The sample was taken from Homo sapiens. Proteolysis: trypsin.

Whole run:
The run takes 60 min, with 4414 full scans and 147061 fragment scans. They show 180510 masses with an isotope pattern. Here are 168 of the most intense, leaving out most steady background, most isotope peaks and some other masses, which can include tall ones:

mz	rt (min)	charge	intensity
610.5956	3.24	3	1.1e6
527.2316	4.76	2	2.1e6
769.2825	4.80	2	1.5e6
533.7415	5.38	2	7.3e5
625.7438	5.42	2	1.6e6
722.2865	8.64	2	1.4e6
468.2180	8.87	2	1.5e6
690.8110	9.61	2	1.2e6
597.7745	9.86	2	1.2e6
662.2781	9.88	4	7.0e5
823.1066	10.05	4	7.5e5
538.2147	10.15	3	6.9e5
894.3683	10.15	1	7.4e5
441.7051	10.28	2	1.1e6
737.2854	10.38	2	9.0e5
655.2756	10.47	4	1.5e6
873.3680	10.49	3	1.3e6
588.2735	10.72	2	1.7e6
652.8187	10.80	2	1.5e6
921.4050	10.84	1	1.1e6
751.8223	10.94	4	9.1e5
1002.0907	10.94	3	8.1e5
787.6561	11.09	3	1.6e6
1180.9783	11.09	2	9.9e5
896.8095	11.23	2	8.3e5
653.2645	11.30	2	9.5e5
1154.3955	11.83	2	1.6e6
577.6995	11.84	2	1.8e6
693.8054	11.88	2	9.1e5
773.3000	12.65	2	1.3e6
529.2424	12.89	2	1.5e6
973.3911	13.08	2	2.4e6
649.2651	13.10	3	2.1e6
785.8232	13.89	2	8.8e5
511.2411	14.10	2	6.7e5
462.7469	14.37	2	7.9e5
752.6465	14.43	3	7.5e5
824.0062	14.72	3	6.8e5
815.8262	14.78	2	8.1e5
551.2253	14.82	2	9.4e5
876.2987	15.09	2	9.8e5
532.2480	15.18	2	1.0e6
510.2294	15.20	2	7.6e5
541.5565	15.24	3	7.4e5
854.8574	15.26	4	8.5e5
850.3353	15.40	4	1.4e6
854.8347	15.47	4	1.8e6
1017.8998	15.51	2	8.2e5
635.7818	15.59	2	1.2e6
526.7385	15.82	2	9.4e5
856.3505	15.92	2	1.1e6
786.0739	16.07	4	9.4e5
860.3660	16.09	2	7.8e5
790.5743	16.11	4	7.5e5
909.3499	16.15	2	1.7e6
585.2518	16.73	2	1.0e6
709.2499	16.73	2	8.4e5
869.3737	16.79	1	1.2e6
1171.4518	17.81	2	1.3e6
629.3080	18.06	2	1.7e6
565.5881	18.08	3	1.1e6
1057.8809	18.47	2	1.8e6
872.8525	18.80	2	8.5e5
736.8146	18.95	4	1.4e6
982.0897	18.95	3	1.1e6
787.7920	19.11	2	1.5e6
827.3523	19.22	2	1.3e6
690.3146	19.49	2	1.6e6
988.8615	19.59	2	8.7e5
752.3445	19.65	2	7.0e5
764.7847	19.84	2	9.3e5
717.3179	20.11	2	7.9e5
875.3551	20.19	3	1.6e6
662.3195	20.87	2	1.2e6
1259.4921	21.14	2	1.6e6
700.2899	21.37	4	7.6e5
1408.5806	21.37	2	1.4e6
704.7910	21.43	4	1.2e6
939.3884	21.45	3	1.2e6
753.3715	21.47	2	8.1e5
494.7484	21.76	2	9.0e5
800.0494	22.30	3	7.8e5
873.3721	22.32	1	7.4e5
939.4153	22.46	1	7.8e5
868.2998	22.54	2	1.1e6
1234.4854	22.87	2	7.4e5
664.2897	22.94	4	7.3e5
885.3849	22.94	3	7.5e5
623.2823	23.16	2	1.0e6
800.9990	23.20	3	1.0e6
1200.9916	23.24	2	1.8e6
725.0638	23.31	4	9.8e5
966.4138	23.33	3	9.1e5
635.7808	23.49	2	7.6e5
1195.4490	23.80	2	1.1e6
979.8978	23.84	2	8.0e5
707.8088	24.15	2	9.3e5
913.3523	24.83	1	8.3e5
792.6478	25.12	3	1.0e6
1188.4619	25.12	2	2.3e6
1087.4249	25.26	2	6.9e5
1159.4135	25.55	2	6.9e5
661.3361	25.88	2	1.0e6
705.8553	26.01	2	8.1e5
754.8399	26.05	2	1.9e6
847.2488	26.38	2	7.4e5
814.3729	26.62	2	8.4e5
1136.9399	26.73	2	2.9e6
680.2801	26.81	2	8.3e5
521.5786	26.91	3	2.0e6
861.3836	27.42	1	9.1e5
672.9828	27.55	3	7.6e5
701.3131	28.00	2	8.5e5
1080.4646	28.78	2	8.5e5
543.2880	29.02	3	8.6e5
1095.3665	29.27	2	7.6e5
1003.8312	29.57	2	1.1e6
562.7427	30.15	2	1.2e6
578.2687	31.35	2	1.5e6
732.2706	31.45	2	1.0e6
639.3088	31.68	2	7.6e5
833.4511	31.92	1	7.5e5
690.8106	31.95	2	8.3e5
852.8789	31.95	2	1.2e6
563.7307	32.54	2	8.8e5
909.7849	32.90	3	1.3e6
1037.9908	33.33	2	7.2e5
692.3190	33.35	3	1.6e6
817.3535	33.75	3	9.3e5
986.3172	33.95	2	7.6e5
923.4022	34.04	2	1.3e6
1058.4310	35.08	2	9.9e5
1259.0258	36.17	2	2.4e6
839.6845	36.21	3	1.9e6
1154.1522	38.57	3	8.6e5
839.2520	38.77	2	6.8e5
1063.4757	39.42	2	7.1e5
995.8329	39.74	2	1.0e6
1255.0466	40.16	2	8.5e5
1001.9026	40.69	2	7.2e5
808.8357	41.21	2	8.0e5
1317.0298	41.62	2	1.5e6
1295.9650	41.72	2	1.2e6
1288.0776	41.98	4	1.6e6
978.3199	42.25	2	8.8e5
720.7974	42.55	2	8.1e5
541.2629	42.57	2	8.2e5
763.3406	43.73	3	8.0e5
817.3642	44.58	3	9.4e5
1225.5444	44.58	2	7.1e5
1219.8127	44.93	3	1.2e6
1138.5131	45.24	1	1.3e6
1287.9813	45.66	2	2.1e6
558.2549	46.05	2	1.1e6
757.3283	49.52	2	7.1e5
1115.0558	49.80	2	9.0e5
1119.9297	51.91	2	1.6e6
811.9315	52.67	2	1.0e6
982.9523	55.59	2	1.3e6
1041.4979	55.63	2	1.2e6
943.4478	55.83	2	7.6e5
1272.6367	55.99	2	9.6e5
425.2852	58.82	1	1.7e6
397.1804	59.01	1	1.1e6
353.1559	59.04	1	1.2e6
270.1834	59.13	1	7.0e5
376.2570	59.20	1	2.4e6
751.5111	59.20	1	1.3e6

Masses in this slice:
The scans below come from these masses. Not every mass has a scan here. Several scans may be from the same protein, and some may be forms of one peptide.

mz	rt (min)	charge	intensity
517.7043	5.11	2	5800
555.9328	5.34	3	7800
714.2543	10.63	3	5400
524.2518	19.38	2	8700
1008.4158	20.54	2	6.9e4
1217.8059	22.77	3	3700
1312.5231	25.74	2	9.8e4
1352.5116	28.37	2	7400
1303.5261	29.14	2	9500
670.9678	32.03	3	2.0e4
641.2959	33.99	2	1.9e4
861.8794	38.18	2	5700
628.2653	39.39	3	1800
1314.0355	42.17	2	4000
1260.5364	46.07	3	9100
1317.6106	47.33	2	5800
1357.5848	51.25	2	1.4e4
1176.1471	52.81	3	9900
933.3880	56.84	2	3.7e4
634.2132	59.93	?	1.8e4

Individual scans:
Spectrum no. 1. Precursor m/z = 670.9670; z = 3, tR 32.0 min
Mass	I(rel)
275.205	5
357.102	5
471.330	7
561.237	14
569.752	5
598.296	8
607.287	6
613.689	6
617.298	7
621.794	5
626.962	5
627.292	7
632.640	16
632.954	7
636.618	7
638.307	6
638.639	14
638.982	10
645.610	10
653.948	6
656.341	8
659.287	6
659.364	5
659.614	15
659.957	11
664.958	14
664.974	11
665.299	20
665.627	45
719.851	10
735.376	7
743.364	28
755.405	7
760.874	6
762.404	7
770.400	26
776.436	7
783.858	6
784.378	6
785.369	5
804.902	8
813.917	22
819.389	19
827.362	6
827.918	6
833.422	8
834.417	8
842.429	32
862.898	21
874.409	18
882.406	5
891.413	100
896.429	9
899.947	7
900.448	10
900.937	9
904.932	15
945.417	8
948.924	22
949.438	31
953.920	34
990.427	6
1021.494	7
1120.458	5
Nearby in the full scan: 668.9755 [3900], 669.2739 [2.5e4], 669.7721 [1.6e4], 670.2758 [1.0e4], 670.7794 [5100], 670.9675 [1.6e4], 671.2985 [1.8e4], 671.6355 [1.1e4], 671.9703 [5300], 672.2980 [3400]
Potential peptides:
  NDGSAERPYFMSST[Phospho]LKK [low, 50%]
  NDGSAERPYFMSS[Phospho]TLKK [low, 40%]
  NDGSAERPYFMS[Phospho]STLKK [very low, 5%]
The fragments leave the site open.
From: Choline transporter-like protein 2 (SLC44A2, Q8IWA5)
Fragment annotation (first sequence):
  275.205 y2
  357.102 b4-NH3
  471.330 y4-H3PO4
  632.954 y16 3+
  638.307 precursor-H3PO4 3+
  656.341 y5
  664.974 precursor-H2O 3+
  665.299 precursor-NH3 3+
  743.364 y6
  770.400 y13-H3PO4 2+
  776.436 y7-H3PO4
  783.858 y12 2+
  813.917 y14-H3PO4 2+
  819.389 y13 2+
  827.362 b8
  842.429 y15-H3PO4 2+
  862.898 y14 2+
  874.409 y7
  882.406 y15-H2O 2+
  891.413 y15 2+
  899.947 y16-H3PO4 2+
  900.448 y16-H3PO4 2+ iso1
  948.924 y16 2+
  990.427 b9
  1021.494 y8
  1120.458 b10-NH3

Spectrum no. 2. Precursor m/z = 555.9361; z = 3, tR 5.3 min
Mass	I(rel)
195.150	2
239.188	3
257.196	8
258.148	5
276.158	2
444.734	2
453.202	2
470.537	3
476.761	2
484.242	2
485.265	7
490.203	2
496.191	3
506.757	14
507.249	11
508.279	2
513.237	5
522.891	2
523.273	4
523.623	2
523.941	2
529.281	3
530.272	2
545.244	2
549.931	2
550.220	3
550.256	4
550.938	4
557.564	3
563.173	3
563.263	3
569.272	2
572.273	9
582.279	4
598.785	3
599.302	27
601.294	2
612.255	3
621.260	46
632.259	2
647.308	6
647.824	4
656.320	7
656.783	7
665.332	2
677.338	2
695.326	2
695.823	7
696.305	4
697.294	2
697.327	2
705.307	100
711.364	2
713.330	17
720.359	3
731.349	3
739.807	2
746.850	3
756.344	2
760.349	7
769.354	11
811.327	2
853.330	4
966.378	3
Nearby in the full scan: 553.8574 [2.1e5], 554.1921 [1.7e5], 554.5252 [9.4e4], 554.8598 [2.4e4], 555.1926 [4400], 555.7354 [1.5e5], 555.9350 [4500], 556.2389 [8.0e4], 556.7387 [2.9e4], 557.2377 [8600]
Potential peptides:
  KKPAPGPHSS[Phospho]PPEEK [moderate, 75%]
  KKPAPGPHS[Phospho]SPPEEK [very low, 20%]
The fragments leave the site open.
From: Paired amphipathic helix protein Sin3b (SIN3B, O75182)
Fragment annotation (first sequence):
  239.188 b2-H2O
  257.196 b2
  258.148 y2-H2O
  276.158 y2
  470.537 y13 3+
  484.242 y4-H2O
  485.265 b10-H3PO4 2+
  513.237 y14 3+
  523.273 precursor-H3PO4 3+
  549.931 precursor-H2O 3+
  550.256 precursor-NH3 3+
  572.273 y11-H3PO4 2+
  582.279 y5-NH3
  599.302 y5
  612.255 y11-H2O 2+
  621.260 y11 2+
  656.320 y13-H3PO4 2+
  656.783 y12 2+
  695.823 b13 2+
  696.305 y13-H2O 2+
  705.307 y13 2+
  711.364 b14-H3PO4 2+
  720.359 y14-H3PO4 2+
  760.349 b14 2+
  769.354 y14 2+
  853.330 y7

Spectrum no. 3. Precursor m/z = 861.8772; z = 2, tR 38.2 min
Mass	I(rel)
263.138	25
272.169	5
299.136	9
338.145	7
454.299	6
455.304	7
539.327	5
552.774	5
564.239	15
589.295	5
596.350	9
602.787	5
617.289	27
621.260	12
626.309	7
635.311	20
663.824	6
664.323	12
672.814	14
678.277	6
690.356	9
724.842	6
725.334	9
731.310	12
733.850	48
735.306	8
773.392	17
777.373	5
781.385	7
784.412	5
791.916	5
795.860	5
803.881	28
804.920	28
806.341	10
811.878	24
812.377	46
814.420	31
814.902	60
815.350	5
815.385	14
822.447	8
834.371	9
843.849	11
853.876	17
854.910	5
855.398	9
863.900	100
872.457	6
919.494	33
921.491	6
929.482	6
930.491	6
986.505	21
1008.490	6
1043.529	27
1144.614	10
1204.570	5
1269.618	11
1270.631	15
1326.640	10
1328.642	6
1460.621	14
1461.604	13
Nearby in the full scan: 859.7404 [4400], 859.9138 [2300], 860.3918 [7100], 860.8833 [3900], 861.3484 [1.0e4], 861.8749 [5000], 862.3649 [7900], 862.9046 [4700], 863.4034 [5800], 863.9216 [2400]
Potential peptides:
  ASS[Phospho]AGPEGGGVRPEQPF [moderate, 75%]
  AS[Phospho]SAGPEGGGVRPEQPF [very low, 25%]
The fragments leave the site open.
From: WD repeat-containing protein 91 (WDR91, A4D1P6)
Fragment annotation (first sequence):
  263.138 y2
  299.136 b4-H3PO4
  617.289 y5
  626.309 y12-H2O 2+
  635.311 y12 2+
  663.824 y13 2+
  733.850 y15-H3PO4 2+
  773.392 y6
  777.373 y16-H3PO4 2+
  872.457 y7
  929.482 y8
  930.491 y8 iso1
  986.505 y9
  1008.490 b12-H3PO4
  1043.529 y10
  1269.618 y12
  1270.631 y12 iso1
  1326.640 y13
  1460.621 b15

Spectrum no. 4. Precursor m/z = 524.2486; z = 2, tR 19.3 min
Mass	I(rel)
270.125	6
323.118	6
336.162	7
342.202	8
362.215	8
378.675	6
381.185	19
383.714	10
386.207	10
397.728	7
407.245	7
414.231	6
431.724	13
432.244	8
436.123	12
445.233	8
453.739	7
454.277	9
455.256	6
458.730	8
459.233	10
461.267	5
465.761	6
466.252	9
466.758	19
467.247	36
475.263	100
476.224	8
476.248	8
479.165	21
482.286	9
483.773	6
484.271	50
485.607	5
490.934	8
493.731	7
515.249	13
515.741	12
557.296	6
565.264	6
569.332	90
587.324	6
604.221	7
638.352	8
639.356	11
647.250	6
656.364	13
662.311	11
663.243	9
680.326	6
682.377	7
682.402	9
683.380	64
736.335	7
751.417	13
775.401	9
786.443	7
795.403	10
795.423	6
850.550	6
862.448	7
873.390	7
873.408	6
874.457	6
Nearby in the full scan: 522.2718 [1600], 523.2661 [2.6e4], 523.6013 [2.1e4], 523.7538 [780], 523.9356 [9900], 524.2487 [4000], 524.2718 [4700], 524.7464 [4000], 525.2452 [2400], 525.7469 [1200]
Potential peptides:
  AT[Phospho]EPPSPLR [high, 90%]
From: Inositol polyphosphate multikinase (IPMK, Q8NFU5)
Fragment annotation:
  454.277 y4-H2O
  455.256 y4-NH3
  475.263 precursor-H3PO4 2+
  515.249 precursor-H2O 2+
  515.741 precursor-NH3 2+
  565.264 b6-H3PO4
  569.332 y5
  662.311 b7-H3PO4
  663.243 b6
  775.401 b8-H3PO4
  795.423 y7
  873.390 b8

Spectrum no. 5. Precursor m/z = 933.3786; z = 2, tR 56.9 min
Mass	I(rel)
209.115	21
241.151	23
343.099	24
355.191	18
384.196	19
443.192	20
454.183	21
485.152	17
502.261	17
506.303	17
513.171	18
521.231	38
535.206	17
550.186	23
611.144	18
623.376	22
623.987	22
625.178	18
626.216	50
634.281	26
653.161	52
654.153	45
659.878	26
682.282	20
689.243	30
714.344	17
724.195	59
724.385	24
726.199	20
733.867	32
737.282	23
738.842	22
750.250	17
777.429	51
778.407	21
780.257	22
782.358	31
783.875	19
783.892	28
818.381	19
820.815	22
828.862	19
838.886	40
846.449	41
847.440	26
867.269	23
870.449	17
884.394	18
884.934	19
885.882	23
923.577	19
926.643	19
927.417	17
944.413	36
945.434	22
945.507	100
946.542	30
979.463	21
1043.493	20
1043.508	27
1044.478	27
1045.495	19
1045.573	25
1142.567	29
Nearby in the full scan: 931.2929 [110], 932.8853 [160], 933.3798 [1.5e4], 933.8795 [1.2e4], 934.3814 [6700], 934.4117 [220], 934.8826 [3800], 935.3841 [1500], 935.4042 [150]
Potential peptides:
  [Acetyl]-AC[Carbamidomethyl]S[Phospho]PDAVVS[Phospho]PSSAFLR [high, 90%]
From: Isoform 2 of Phosphorylase b kinase regulatory subunit beta (PHKB, Q93100-2)
Fragment annotation:
  506.303 y4
  626.216 b6-H3PO4
  653.161 b5
  724.195 b6
  777.429 y7
  846.449 y8-H3PO4
  884.394 precursor-H3PO4 2+
  944.413 y8
  945.507 y9-H3PO4
  1043.493 y9
  1142.567 y10

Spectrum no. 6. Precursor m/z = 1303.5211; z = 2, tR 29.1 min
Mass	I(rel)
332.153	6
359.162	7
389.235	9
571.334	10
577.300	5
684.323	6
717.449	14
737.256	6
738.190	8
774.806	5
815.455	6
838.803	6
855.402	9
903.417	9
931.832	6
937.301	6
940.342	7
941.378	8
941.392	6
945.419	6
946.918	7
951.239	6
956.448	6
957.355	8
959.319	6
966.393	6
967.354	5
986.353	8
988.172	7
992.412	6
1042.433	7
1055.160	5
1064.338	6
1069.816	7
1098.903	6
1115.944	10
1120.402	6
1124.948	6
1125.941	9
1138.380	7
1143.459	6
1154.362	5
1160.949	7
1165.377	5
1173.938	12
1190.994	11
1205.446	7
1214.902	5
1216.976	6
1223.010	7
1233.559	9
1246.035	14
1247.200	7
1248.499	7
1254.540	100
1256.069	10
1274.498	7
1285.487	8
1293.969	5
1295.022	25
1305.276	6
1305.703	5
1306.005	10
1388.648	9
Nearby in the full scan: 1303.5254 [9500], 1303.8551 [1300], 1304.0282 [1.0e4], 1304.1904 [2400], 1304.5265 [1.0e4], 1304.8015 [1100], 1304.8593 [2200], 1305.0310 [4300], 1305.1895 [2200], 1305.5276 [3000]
Potential peptides:
  [Gln->pyro-Glu]-QNGSNDSDRYS[Phospho]DNEEDSKIELK [moderate, 70%]
  [Gln->pyro-Glu]-QNGSNDSDRY[Phospho]SDNEEDSKIELK [very low, 15%]
  something else [very low, 15%]
The fragments leave the site open.
From: Lamina-associated polypeptide 2, isoforms beta/gamma (TMPO, P42167)
Fragment annotation (first sequence):
  389.235 y3
  717.449 y6
  815.455 y7-NH3
  838.803 b15-H3PO4 2+
  903.417 y14 2+
  940.342 b9-NH3
  957.355 b9
  1124.948 b20-H3PO4 2+
  1173.938 b20 2+
  1190.994 y20 2+
  1254.540 precursor-H3PO4 2+
  1295.022 precursor-NH3 2+
  1388.648 y12-H3PO4

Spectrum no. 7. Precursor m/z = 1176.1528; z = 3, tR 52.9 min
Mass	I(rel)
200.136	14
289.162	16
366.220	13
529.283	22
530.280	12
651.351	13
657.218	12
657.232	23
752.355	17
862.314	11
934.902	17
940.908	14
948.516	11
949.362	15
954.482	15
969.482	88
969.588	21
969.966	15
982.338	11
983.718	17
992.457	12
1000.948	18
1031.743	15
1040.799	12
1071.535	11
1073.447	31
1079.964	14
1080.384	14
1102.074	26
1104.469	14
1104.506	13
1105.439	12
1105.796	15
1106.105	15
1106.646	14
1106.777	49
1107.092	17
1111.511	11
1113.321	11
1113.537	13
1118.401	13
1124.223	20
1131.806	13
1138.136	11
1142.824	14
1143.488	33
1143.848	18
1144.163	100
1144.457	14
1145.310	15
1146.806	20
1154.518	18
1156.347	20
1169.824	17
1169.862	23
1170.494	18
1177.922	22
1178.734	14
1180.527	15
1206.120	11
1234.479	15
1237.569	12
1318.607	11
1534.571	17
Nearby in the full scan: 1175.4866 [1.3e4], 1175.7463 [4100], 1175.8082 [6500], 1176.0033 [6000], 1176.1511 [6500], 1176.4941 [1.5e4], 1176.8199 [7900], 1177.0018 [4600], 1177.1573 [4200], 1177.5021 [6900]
Potential peptides: unassigned

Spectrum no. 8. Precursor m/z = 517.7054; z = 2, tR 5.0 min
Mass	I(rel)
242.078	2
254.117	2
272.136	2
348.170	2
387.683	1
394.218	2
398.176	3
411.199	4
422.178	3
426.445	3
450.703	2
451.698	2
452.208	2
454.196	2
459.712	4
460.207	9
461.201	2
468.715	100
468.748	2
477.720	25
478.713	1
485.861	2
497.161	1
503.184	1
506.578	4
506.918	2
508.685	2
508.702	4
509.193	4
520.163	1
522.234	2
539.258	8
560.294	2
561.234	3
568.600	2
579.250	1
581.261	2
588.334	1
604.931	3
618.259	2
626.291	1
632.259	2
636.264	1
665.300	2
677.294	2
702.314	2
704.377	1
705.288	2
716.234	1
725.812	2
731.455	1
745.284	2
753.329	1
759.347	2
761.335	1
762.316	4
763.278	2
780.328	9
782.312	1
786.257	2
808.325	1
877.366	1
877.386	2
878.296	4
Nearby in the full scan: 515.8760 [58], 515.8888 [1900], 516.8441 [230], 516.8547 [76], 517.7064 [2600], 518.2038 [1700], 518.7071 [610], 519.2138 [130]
Potential peptides:
  RDGS[Phospho]YGSGR [very high, 98%]
From: Serine/arginine-rich splicing factor 4 (SRSF4, Q08170)
Fragment annotation:
  272.136 b2
  398.176 b4-H3PO4
  468.715 precursor-H3PO4 2+
  508.702 precursor-H2O 2+
  509.193 precursor-NH3 2+
  522.234 y5-NH3
  539.258 y5
  618.259 b6-H3PO4
  665.300 y7-H3PO4
  716.234 b6
  762.316 b8-H3PO4
  763.278 y7
  780.328 y8-H3PO4

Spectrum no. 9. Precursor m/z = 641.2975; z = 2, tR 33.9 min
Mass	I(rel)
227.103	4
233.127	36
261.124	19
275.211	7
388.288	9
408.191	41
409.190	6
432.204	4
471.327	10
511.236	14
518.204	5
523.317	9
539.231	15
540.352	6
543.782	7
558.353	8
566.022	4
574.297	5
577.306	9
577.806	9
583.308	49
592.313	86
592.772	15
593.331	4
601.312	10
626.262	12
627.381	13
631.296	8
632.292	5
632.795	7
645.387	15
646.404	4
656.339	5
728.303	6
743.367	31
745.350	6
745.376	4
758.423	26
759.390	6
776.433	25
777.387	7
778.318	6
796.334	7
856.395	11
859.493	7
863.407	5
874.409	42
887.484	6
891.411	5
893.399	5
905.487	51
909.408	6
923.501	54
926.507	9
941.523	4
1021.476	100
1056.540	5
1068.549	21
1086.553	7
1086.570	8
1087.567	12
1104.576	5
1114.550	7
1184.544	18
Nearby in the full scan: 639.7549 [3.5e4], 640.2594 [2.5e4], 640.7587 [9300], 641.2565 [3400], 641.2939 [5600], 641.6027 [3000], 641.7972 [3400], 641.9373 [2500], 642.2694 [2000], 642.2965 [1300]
Potential peptides:
  PYFMSST[Phospho]LKK [moderate, 70%]
  PYFMSS[Phospho]TLKK [very low, 30%]
The fragments leave the site open.
From: Choline transporter-like protein 2 (SLC44A2, Q8IWA5)
Fragment annotation (first sequence):
  233.127 a2
  261.124 b2
  275.211 y2
  388.288 y3
  408.191 b3
  471.327 y4-H3PO4
  511.236 y8 2+
  539.231 b4
  543.782 y9-H3PO4 2+
  558.353 y5-H3PO4
  592.313 precursor-H3PO4 2+
  592.772 y9 2+
  626.262 b5
  632.292 precursor-H2O 2+
  632.795 precursor-NH3 2+
  645.387 y6-H3PO4
  656.339 y5
  743.367 y6
  776.433 y7-H3PO4
  796.334 b7-H3PO4
  856.395 y7-H2O
  874.409 y7
  909.408 b8-H3PO4
  923.501 y8-H3PO4
  1021.476 y8
  1086.570 y9-H3PO4
  1184.544 y9

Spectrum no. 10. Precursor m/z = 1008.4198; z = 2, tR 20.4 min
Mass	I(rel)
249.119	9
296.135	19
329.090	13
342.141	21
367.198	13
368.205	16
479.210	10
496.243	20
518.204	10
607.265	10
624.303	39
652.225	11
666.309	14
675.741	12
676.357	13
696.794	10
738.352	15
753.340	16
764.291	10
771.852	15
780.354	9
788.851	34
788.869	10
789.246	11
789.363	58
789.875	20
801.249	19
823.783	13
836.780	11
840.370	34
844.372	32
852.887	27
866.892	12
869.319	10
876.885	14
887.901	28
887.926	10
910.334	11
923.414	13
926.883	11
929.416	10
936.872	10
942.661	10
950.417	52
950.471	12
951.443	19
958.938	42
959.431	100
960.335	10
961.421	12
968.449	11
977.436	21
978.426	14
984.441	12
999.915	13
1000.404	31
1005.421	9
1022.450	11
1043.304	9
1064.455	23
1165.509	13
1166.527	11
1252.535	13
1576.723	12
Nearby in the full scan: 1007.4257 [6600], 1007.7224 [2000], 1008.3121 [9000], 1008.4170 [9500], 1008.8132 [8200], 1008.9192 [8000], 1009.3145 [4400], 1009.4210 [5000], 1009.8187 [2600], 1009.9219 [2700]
Potential peptides:
  GSS[Phospho]QPNLSTSHSEQEYGK [moderate, 70%]
  GS[Phospho]SQPNLSTSHSEQEYGK [very low, 25%]
The fragments leave the site open.
From: Isoform 2 of Epsin-2 (EPN2, O95208-2) (or a close relative)
Fragment annotation (first sequence):
  342.141 b4-H3PO4
  367.198 y3
  479.210 y4-NH3
  496.243 y4
  607.265 y5-NH3
  624.303 y5
  666.309 b7-H3PO4
  753.340 y6
  764.291 b7
  780.354 y14-NH3 2+
  788.869 y14 2+
  840.370 y7
  844.372 y15-NH3 2+
  852.887 y15 2+
  959.431 precursor-H3PO4 2+
  977.436 y8
  999.915 precursor-NH3 2+
  1064.455 y9
  1165.509 y10
  1252.535 y11
  1576.723 y14

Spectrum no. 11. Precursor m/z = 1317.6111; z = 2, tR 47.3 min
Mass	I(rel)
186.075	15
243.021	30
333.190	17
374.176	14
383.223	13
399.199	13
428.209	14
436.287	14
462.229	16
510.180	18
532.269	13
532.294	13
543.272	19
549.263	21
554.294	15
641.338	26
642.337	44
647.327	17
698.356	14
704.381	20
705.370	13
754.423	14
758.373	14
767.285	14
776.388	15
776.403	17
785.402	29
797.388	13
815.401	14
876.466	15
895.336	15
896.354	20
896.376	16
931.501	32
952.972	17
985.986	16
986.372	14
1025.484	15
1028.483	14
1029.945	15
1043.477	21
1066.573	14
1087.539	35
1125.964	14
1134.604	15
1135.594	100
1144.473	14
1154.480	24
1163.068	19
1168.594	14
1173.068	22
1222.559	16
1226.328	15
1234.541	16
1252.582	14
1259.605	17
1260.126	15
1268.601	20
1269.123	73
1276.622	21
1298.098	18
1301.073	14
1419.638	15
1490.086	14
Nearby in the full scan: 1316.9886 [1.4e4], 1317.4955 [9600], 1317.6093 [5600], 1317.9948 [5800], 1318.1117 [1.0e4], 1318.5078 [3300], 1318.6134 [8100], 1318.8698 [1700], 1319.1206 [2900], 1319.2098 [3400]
Potential peptides:
  RQSSTPS[Phospho]APELGQQPDVNISEWK [very low, 35%]
  RQSST[Phospho]PSAPELGQQPDVNISEWK [very low, 20%]
  RQSS[Phospho]TPSAPELGQQPDVNISEWK [very low, 20%]
  RQS[Phospho]STPSAPELGQQPDVNISEWK [very low, 10%]
The fragments leave the site open.
From: Isoform 2 of Phosphorylase b kinase regulatory subunit beta (PHKB, Q93100-2) (or a close relative)
Fragment annotation (first sequence):
  333.190 y2
  462.229 y3
  549.263 y4
  758.373 y6-H2O
  776.388 y6
  797.388 b8-H3PO4
  1043.477 b19 2+
  1087.539 y9
  1234.541 b11

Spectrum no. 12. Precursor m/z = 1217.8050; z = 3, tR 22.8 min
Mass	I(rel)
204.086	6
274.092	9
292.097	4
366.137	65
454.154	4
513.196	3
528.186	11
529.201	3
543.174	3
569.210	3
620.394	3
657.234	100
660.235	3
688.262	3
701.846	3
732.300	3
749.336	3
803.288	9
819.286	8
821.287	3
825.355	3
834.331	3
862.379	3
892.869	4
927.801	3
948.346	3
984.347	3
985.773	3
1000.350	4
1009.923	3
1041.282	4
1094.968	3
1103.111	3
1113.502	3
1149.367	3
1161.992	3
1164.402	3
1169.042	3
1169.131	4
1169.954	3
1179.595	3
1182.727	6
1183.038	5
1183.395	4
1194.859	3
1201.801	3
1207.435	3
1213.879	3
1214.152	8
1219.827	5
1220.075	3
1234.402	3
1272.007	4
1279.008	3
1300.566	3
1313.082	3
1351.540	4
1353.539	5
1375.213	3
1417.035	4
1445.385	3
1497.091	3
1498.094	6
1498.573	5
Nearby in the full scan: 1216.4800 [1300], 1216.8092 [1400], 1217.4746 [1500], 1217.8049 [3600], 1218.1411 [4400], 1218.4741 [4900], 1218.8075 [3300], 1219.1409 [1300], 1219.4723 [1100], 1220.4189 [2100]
Potential peptides: no peptide assigned

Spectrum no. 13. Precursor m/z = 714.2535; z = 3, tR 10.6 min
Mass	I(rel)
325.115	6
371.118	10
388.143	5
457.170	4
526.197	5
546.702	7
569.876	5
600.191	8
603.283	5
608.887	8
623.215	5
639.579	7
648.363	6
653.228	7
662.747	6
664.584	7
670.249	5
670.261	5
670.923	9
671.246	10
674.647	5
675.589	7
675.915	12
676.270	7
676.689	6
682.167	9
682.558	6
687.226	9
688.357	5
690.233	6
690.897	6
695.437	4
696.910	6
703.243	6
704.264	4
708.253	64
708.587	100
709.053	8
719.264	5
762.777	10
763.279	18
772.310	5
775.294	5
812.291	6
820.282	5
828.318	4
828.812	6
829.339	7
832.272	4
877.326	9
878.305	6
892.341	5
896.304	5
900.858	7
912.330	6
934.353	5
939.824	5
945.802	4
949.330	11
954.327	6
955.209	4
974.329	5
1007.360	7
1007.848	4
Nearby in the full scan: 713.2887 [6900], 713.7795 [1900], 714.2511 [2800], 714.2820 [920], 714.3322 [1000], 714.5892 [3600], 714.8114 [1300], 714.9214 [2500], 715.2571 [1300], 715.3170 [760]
Potential peptides:
  QN[Deamidated]GSNDSDRYSDNEEDS[Phospho]K [low, 55%]
  something else [low, 45%]
From: Lamina-associated polypeptide 2, isoforms beta/gamma (TMPO, P42167), if the peptide is right
Fragment annotation:
  371.118 b4-NH3
  388.143 b4
  600.191 b6-NH3
  653.228 y10-NH3 2+
  670.261 y11-H3PO4 2+
  687.226 y5
  708.253 precursor-H2O 3+
  708.587 precursor-NH3 3+
  719.264 y11 2+
  762.777 y12 2+
  763.279 y12 2+ iso1
  820.282 y13 2+
  828.318 y14-H3PO4 2+
  828.812 y14-H3PO4 2+ iso1
  877.326 y14 2+
  912.330 y15-NH3 2+
  949.330 y16 2+

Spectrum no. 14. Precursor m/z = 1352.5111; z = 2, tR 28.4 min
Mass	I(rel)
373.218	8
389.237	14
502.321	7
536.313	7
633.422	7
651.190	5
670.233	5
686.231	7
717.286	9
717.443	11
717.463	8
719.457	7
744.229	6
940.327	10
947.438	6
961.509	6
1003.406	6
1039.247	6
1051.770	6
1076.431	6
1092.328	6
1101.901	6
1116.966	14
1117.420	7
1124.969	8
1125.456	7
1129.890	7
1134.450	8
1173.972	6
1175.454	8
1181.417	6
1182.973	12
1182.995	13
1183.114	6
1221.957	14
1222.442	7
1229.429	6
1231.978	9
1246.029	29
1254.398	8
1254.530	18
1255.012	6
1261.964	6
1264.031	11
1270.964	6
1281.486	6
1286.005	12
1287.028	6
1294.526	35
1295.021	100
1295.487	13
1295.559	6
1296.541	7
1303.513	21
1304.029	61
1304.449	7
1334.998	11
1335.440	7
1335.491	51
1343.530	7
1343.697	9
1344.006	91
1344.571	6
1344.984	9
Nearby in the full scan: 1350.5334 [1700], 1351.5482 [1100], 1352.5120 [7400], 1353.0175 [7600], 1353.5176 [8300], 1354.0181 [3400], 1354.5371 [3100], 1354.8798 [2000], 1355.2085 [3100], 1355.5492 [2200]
Potential peptides:
  QN[Deamidated]GS[Phospho]NDS[Phospho]DRYSDNEEDSKIELK [very low, 15%]
  QNGSNDSDRY[Phospho]S[Phospho]DNEEDSKIELK as its M+1 isotope [very low, 10%]
  QNGSNDS[Phospho]DRYS[Phospho]DNEEDSKIELK as its M+1 isotope [very low, 10%]
  QNGS[Phospho]NDS[Phospho]DRYSDNEEDSKIELK as its M+1 isotope [very low, 5%]
  something else [low, 60%]
From: Lamina-associated polypeptide 2, isoforms beta/gamma (TMPO, P42167), if the peptide is right
Fragment annotation (first sequence):
  389.237 y3
  502.321 y4
  717.443 y6
  961.509 y8
  1221.957 y20-H2O 2+
  1222.442 y20-NH3 2+
  1270.964 b21-NH3 2+
  1303.513 precursor-H3PO4 2+
  1343.530 precursor-H2O 2+
  1344.006 precursor-NH3 2+

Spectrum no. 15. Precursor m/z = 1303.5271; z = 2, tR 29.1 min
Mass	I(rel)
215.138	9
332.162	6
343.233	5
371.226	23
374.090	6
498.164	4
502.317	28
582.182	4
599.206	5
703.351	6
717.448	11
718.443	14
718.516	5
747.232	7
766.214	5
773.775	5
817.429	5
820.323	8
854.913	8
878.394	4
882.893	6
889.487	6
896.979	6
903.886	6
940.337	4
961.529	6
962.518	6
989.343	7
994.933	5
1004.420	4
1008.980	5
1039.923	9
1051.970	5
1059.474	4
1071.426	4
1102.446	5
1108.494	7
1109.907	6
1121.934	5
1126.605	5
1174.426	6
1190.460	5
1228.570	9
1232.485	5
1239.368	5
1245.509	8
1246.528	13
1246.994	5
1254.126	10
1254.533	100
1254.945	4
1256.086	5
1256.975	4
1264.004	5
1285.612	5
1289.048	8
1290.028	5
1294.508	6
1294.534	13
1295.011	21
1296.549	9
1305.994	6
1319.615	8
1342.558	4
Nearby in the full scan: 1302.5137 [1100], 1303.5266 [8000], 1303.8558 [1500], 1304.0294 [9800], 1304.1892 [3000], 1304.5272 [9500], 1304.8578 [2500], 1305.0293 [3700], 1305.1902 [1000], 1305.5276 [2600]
Potential peptides:
  [Gln->pyro-Glu]-QNGSNDSDRYS[Phospho]DNEEDSKIELK [low, 40%]
  [Gln->pyro-Glu]-QNGSNDSDRY[Phospho]SDNEEDSKIELK [very low, 10%]
  [Gln->pyro-Glu]-QNGSNDS[Phospho]DRYSDNEEDSKIELK [very low, 10%]
  something else [low, 40%]
The fragments leave the site open.
From: Lamina-associated polypeptide 2, isoforms beta/gamma (TMPO, P42167), if the peptide is right
Fragment annotation (first sequence):
  371.226 y3-H2O
  502.317 y4
  582.182 b6-NH3
  599.206 b6
  717.448 y6
  940.337 b9-NH3
  961.529 y8
  1004.420 y16 2+
  1254.533 precursor-H3PO4 2+
  1294.534 precursor-H2O 2+
  1295.011 precursor-NH3 2+
  1319.615 y11

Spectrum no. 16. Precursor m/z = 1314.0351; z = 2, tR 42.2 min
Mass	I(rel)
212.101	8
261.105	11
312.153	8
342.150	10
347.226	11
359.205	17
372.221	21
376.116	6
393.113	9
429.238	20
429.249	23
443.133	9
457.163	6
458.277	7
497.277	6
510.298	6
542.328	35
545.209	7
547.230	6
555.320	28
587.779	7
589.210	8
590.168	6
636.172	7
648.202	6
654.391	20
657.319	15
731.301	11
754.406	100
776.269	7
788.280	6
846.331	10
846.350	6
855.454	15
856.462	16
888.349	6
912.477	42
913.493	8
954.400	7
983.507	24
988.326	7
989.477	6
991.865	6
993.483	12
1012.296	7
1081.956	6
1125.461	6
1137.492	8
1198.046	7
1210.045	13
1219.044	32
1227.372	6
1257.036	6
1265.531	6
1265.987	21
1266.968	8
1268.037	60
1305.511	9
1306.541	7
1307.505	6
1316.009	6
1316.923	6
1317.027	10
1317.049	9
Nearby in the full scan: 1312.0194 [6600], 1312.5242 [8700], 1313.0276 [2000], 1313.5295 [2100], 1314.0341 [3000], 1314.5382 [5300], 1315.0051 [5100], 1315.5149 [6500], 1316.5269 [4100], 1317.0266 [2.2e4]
Potential peptides:
  WATDQEDC[Carbamidomethyl]S[Phospho]DQDLAGTPDLGPQK [high, 90%]
From: Protein cordon-bleu (COBL, O75128)
Fragment annotation:
  372.221 y3
  429.249 y4
  542.328 y5
  731.301 b6
  754.406 y7
  846.331 b7
  855.454 y8
  856.462 y8 iso1
  912.477 y9
  983.507 y10
  1305.511 precursor-NH3 2+

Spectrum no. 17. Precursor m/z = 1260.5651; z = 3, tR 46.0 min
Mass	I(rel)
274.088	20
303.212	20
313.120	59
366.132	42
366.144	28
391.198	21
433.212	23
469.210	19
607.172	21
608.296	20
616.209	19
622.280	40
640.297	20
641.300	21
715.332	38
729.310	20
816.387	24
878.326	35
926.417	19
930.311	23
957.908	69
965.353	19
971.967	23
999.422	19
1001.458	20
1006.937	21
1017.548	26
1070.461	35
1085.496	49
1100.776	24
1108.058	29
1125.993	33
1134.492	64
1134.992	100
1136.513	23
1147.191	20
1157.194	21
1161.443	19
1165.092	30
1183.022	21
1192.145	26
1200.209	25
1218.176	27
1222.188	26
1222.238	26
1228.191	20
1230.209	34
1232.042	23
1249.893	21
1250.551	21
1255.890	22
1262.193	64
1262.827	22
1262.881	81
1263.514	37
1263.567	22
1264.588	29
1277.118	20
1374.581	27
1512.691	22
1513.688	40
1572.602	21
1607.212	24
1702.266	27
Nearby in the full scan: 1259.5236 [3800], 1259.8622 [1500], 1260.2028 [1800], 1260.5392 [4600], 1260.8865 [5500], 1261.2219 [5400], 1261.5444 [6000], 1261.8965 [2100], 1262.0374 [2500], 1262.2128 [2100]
Potential peptides: no reliable match

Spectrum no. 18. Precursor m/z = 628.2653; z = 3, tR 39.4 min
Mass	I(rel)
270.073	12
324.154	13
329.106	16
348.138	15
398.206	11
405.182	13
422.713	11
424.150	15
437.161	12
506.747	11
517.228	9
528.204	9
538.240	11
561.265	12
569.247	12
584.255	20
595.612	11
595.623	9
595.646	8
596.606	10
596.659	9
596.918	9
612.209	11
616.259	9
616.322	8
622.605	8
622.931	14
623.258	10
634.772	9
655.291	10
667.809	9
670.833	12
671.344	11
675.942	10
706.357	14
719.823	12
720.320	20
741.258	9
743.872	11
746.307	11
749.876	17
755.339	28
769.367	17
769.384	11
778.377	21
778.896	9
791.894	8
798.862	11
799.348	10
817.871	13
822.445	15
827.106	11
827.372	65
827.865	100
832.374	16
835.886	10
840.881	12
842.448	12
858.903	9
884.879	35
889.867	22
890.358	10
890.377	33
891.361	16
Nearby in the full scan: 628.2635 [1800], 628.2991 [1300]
Potential peptides:
  NDGSAERPYFMSS[Phospho]TLK [low, 45%]
  NDGSAERPYFMS[Phospho]STLK [very low, 35%]
  NDGSAERPYFMSST[Phospho]LK [very low, 15%]
The fragments leave the site open.
From: Choline transporter-like protein 2 (SLC44A2, Q8IWA5)
Fragment annotation (first sequence):
  270.073 b3-NH3
  398.206 y7-H3PO4 2+
  405.182 b8-H2O 2+
  569.247 b10 2+
  595.612 precursor-H3PO4 3+
  622.605 precursor-NH3 3+
  634.772 b11 2+
  670.833 y11-H3PO4 2+
  706.357 y12-H3PO4 2+
  719.823 y11 2+
  720.320 y11 2+ iso1
  746.307 y6
  749.876 y13-H3PO4 2+
  755.339 y12 2+
  778.377 y14-H3PO4 2+
  798.862 y13 2+
  827.372 b8
  835.886 y15-H3PO4 2+
  884.879 y15 2+

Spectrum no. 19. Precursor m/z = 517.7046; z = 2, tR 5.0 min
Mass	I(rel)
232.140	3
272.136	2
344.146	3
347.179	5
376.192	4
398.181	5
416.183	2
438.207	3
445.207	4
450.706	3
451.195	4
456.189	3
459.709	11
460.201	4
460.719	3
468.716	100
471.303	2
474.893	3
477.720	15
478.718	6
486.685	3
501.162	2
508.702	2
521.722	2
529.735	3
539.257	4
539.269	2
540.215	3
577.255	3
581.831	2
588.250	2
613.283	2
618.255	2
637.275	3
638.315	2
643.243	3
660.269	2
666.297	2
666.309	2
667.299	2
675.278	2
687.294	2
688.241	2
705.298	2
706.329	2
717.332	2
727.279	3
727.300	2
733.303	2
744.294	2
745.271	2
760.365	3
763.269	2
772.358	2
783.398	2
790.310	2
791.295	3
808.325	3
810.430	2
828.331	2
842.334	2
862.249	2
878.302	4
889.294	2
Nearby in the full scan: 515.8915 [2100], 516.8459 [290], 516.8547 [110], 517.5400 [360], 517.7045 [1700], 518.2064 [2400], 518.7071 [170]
The same precursor as scan 8 and at about the same time. Recurring here: scan 8's b2, y5 and y7.
Potential peptides:
  RDGS[Phospho]YGSGR [very high, 98%]
From: Serine/arginine-rich splicing factor 4 (SRSF4, Q08170)
Fragment annotation:
  232.140 y2
  272.136 b2
  376.192 y4
  398.181 b4-H3PO4
  468.716 precursor-H3PO4 2+
  508.702 precursor-H2O 2+
  539.257 y5
  618.255 b6-H3PO4
  688.241 y6-H2O
  705.298 b7-H3PO4
  745.271 y7-H2O
  763.269 y7
  878.302 y8

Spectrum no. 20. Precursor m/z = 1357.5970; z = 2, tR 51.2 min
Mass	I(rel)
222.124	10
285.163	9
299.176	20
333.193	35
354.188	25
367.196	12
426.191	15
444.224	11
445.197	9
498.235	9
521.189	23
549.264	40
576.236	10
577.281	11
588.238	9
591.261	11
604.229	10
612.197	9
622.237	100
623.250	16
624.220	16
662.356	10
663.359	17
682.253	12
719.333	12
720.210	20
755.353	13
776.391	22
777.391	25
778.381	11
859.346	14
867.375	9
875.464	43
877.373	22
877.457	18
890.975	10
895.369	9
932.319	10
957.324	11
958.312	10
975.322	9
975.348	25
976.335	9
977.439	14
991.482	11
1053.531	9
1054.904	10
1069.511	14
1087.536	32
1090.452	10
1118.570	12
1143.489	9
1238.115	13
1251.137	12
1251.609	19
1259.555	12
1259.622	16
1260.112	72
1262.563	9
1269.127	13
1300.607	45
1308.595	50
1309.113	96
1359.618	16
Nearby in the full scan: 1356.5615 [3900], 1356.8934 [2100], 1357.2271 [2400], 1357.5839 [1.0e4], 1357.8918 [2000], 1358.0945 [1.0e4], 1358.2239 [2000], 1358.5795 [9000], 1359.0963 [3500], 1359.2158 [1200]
Potential peptides:
  RQS[Phospho]S[Phospho]TPSAPELGQQPDVNISEWK [low, 55%]
  RQS[Phospho]ST[Phospho]PSAPELGQQPDVNISEWK [low, 40%]
The fragments leave the site open.
From: Isoform 2 of Phosphorylase b kinase regulatory subunit beta (PHKB, Q93100-2) (or a close relative)
Fragment annotation (first sequence):
  285.163 b2
  333.193 y2
  354.188 b3-H3PO4
  444.224 y3-H2O
  521.189 b4-H3PO4
  549.264 y4
  622.237 b5-H3PO4
  662.356 y5
  720.210 b5
  776.391 y6
  875.464 y7
  877.373 b8-H3PO4
  957.324 b8-H2O
  958.312 b8-NH3
  975.322 b8
  1069.511 y9-H2O
  1087.536 y9
  1308.595 precursor-H3PO4 2+

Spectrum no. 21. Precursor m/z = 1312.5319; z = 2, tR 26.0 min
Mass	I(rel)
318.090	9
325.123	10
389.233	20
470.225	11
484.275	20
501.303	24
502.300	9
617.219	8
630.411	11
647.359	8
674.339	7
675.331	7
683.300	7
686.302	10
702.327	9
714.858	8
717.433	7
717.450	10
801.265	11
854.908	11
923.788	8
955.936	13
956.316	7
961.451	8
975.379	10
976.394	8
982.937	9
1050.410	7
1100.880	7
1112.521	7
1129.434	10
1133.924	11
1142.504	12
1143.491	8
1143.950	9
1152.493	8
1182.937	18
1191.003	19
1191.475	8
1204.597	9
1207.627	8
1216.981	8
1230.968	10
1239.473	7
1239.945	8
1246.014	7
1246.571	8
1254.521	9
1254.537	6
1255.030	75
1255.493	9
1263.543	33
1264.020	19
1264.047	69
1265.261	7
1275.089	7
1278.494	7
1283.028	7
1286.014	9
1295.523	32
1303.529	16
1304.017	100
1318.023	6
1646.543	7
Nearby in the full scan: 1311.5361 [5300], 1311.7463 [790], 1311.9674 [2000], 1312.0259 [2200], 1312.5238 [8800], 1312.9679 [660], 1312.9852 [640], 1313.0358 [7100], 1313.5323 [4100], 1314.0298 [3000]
Potential peptides:
  QN[Deamidated]GS[Phospho]NDSDRYSDNEEDSKIELK [very low, 35%]
  QNGS[Phospho]N[Deamidated]DSDRYSDNEEDSKIELK [very low, 30%]
  something else [very low, 35%]
From: Lamina-associated polypeptide 2, isoforms beta/gamma (TMPO, P42167), if the peptide is right
Fragment annotation (first sequence):
  318.090 int. DSD
  389.233 y3
  630.411 y5
  717.450 y6
  801.265 b8-H3PO4
  854.908 y14-NH3 2+
  955.936 y16-NH3 2+
  1133.924 b20-H3PO4 2+
  1182.937 b20 2+
  1191.003 y20 2+
  1204.597 y10
  1230.968 b21-NH3 2+
  1239.473 b21 2+
  1263.543 precursor-H3PO4 2+
  1264.047 precursor-H3PO4 2+ iso1
  1303.529 precursor-H2O 2+
  1304.017 precursor-NH3 2+
  1646.543 b14-NH3

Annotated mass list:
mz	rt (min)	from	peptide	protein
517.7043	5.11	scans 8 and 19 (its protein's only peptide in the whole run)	RDGS[Phospho]YGSGR	SRSF4 (rests on one peptide)
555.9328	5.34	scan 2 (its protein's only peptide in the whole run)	KKPAPGPHSS[Phospho]PPEEK (site uncertain)	SIN3B (rests on one peptide)
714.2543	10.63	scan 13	QN[Deamidated]GSNDSDRYSDNEEDS[Phospho]K (uncertain)	TMPO, if the peptide is right
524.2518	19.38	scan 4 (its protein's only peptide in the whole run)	AT[Phospho]EPPSPLR	IPMK (rests on one peptide)
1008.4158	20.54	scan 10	GSS[Phospho]QPNLSTSHSEQEYGK (site uncertain)	EPN2 (or a close relative)
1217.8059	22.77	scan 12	not assigned	-
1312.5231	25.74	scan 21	QN[Deamidated]GS[Phospho]NDSDRYSDNEEDSKIELK (only a guess)	TMPO, if the peptide is right
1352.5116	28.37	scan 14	QN[Deamidated]GS[Phospho]NDS[Phospho]DRYSDNEEDSKIELK (only a guess)	TMPO, if the peptide is right
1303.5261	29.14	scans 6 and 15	[Gln->pyro-Glu]-QNGSNDSDRYS[Phospho]DNEEDSKIELK (site uncertain)	TMPO
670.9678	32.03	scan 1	NDGSAERPYFMSST[Phospho]LKK (site uncertain)	SLC44A2
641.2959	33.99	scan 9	PYFMSST[Phospho]LKK (site uncertain)	SLC44A2
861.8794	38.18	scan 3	ASS[Phospho]AGPEGGGVRPEQPF (site uncertain)	WDR91
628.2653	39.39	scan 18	NDGSAERPYFMSS[Phospho]TLK (site uncertain)	SLC44A2
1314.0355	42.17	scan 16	WATDQEDC[Carbamidomethyl]S[Phospho]DQDLAGTPDLGPQK	COBL
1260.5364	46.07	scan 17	not assigned	-
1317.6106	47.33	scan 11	RQSSTPS[Phospho]APELGQQPDVNISEWK (site uncertain)	PHKB (or a close relative)
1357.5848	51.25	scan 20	RQS[Phospho]S[Phospho]TPSAPELGQQPDVNISEWK (site uncertain)	PHKB (or a close relative)
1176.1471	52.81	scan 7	not assigned	-
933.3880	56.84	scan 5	[Acetyl]-AC[Carbamidomethyl]S[Phospho]PDAVVS[Phospho]PSSAFLR	PHKB
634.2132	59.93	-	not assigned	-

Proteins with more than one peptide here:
- Scans 1, 9 and 18: 3 peptides of Choline transporter-like protein 2 (SLC44A2, Q8IWA5). These scans cover residues 678-694 of its 706 residues.
- Scans 5, 11 and 20: 2 peptides of Isoform 2 of Phosphorylase b kinase regulatory subunit beta (PHKB, Q93100-2). These scans cover residues 2-17 and 691-713 of its 1086 residues. 1 of the peptides could also come from a close relative.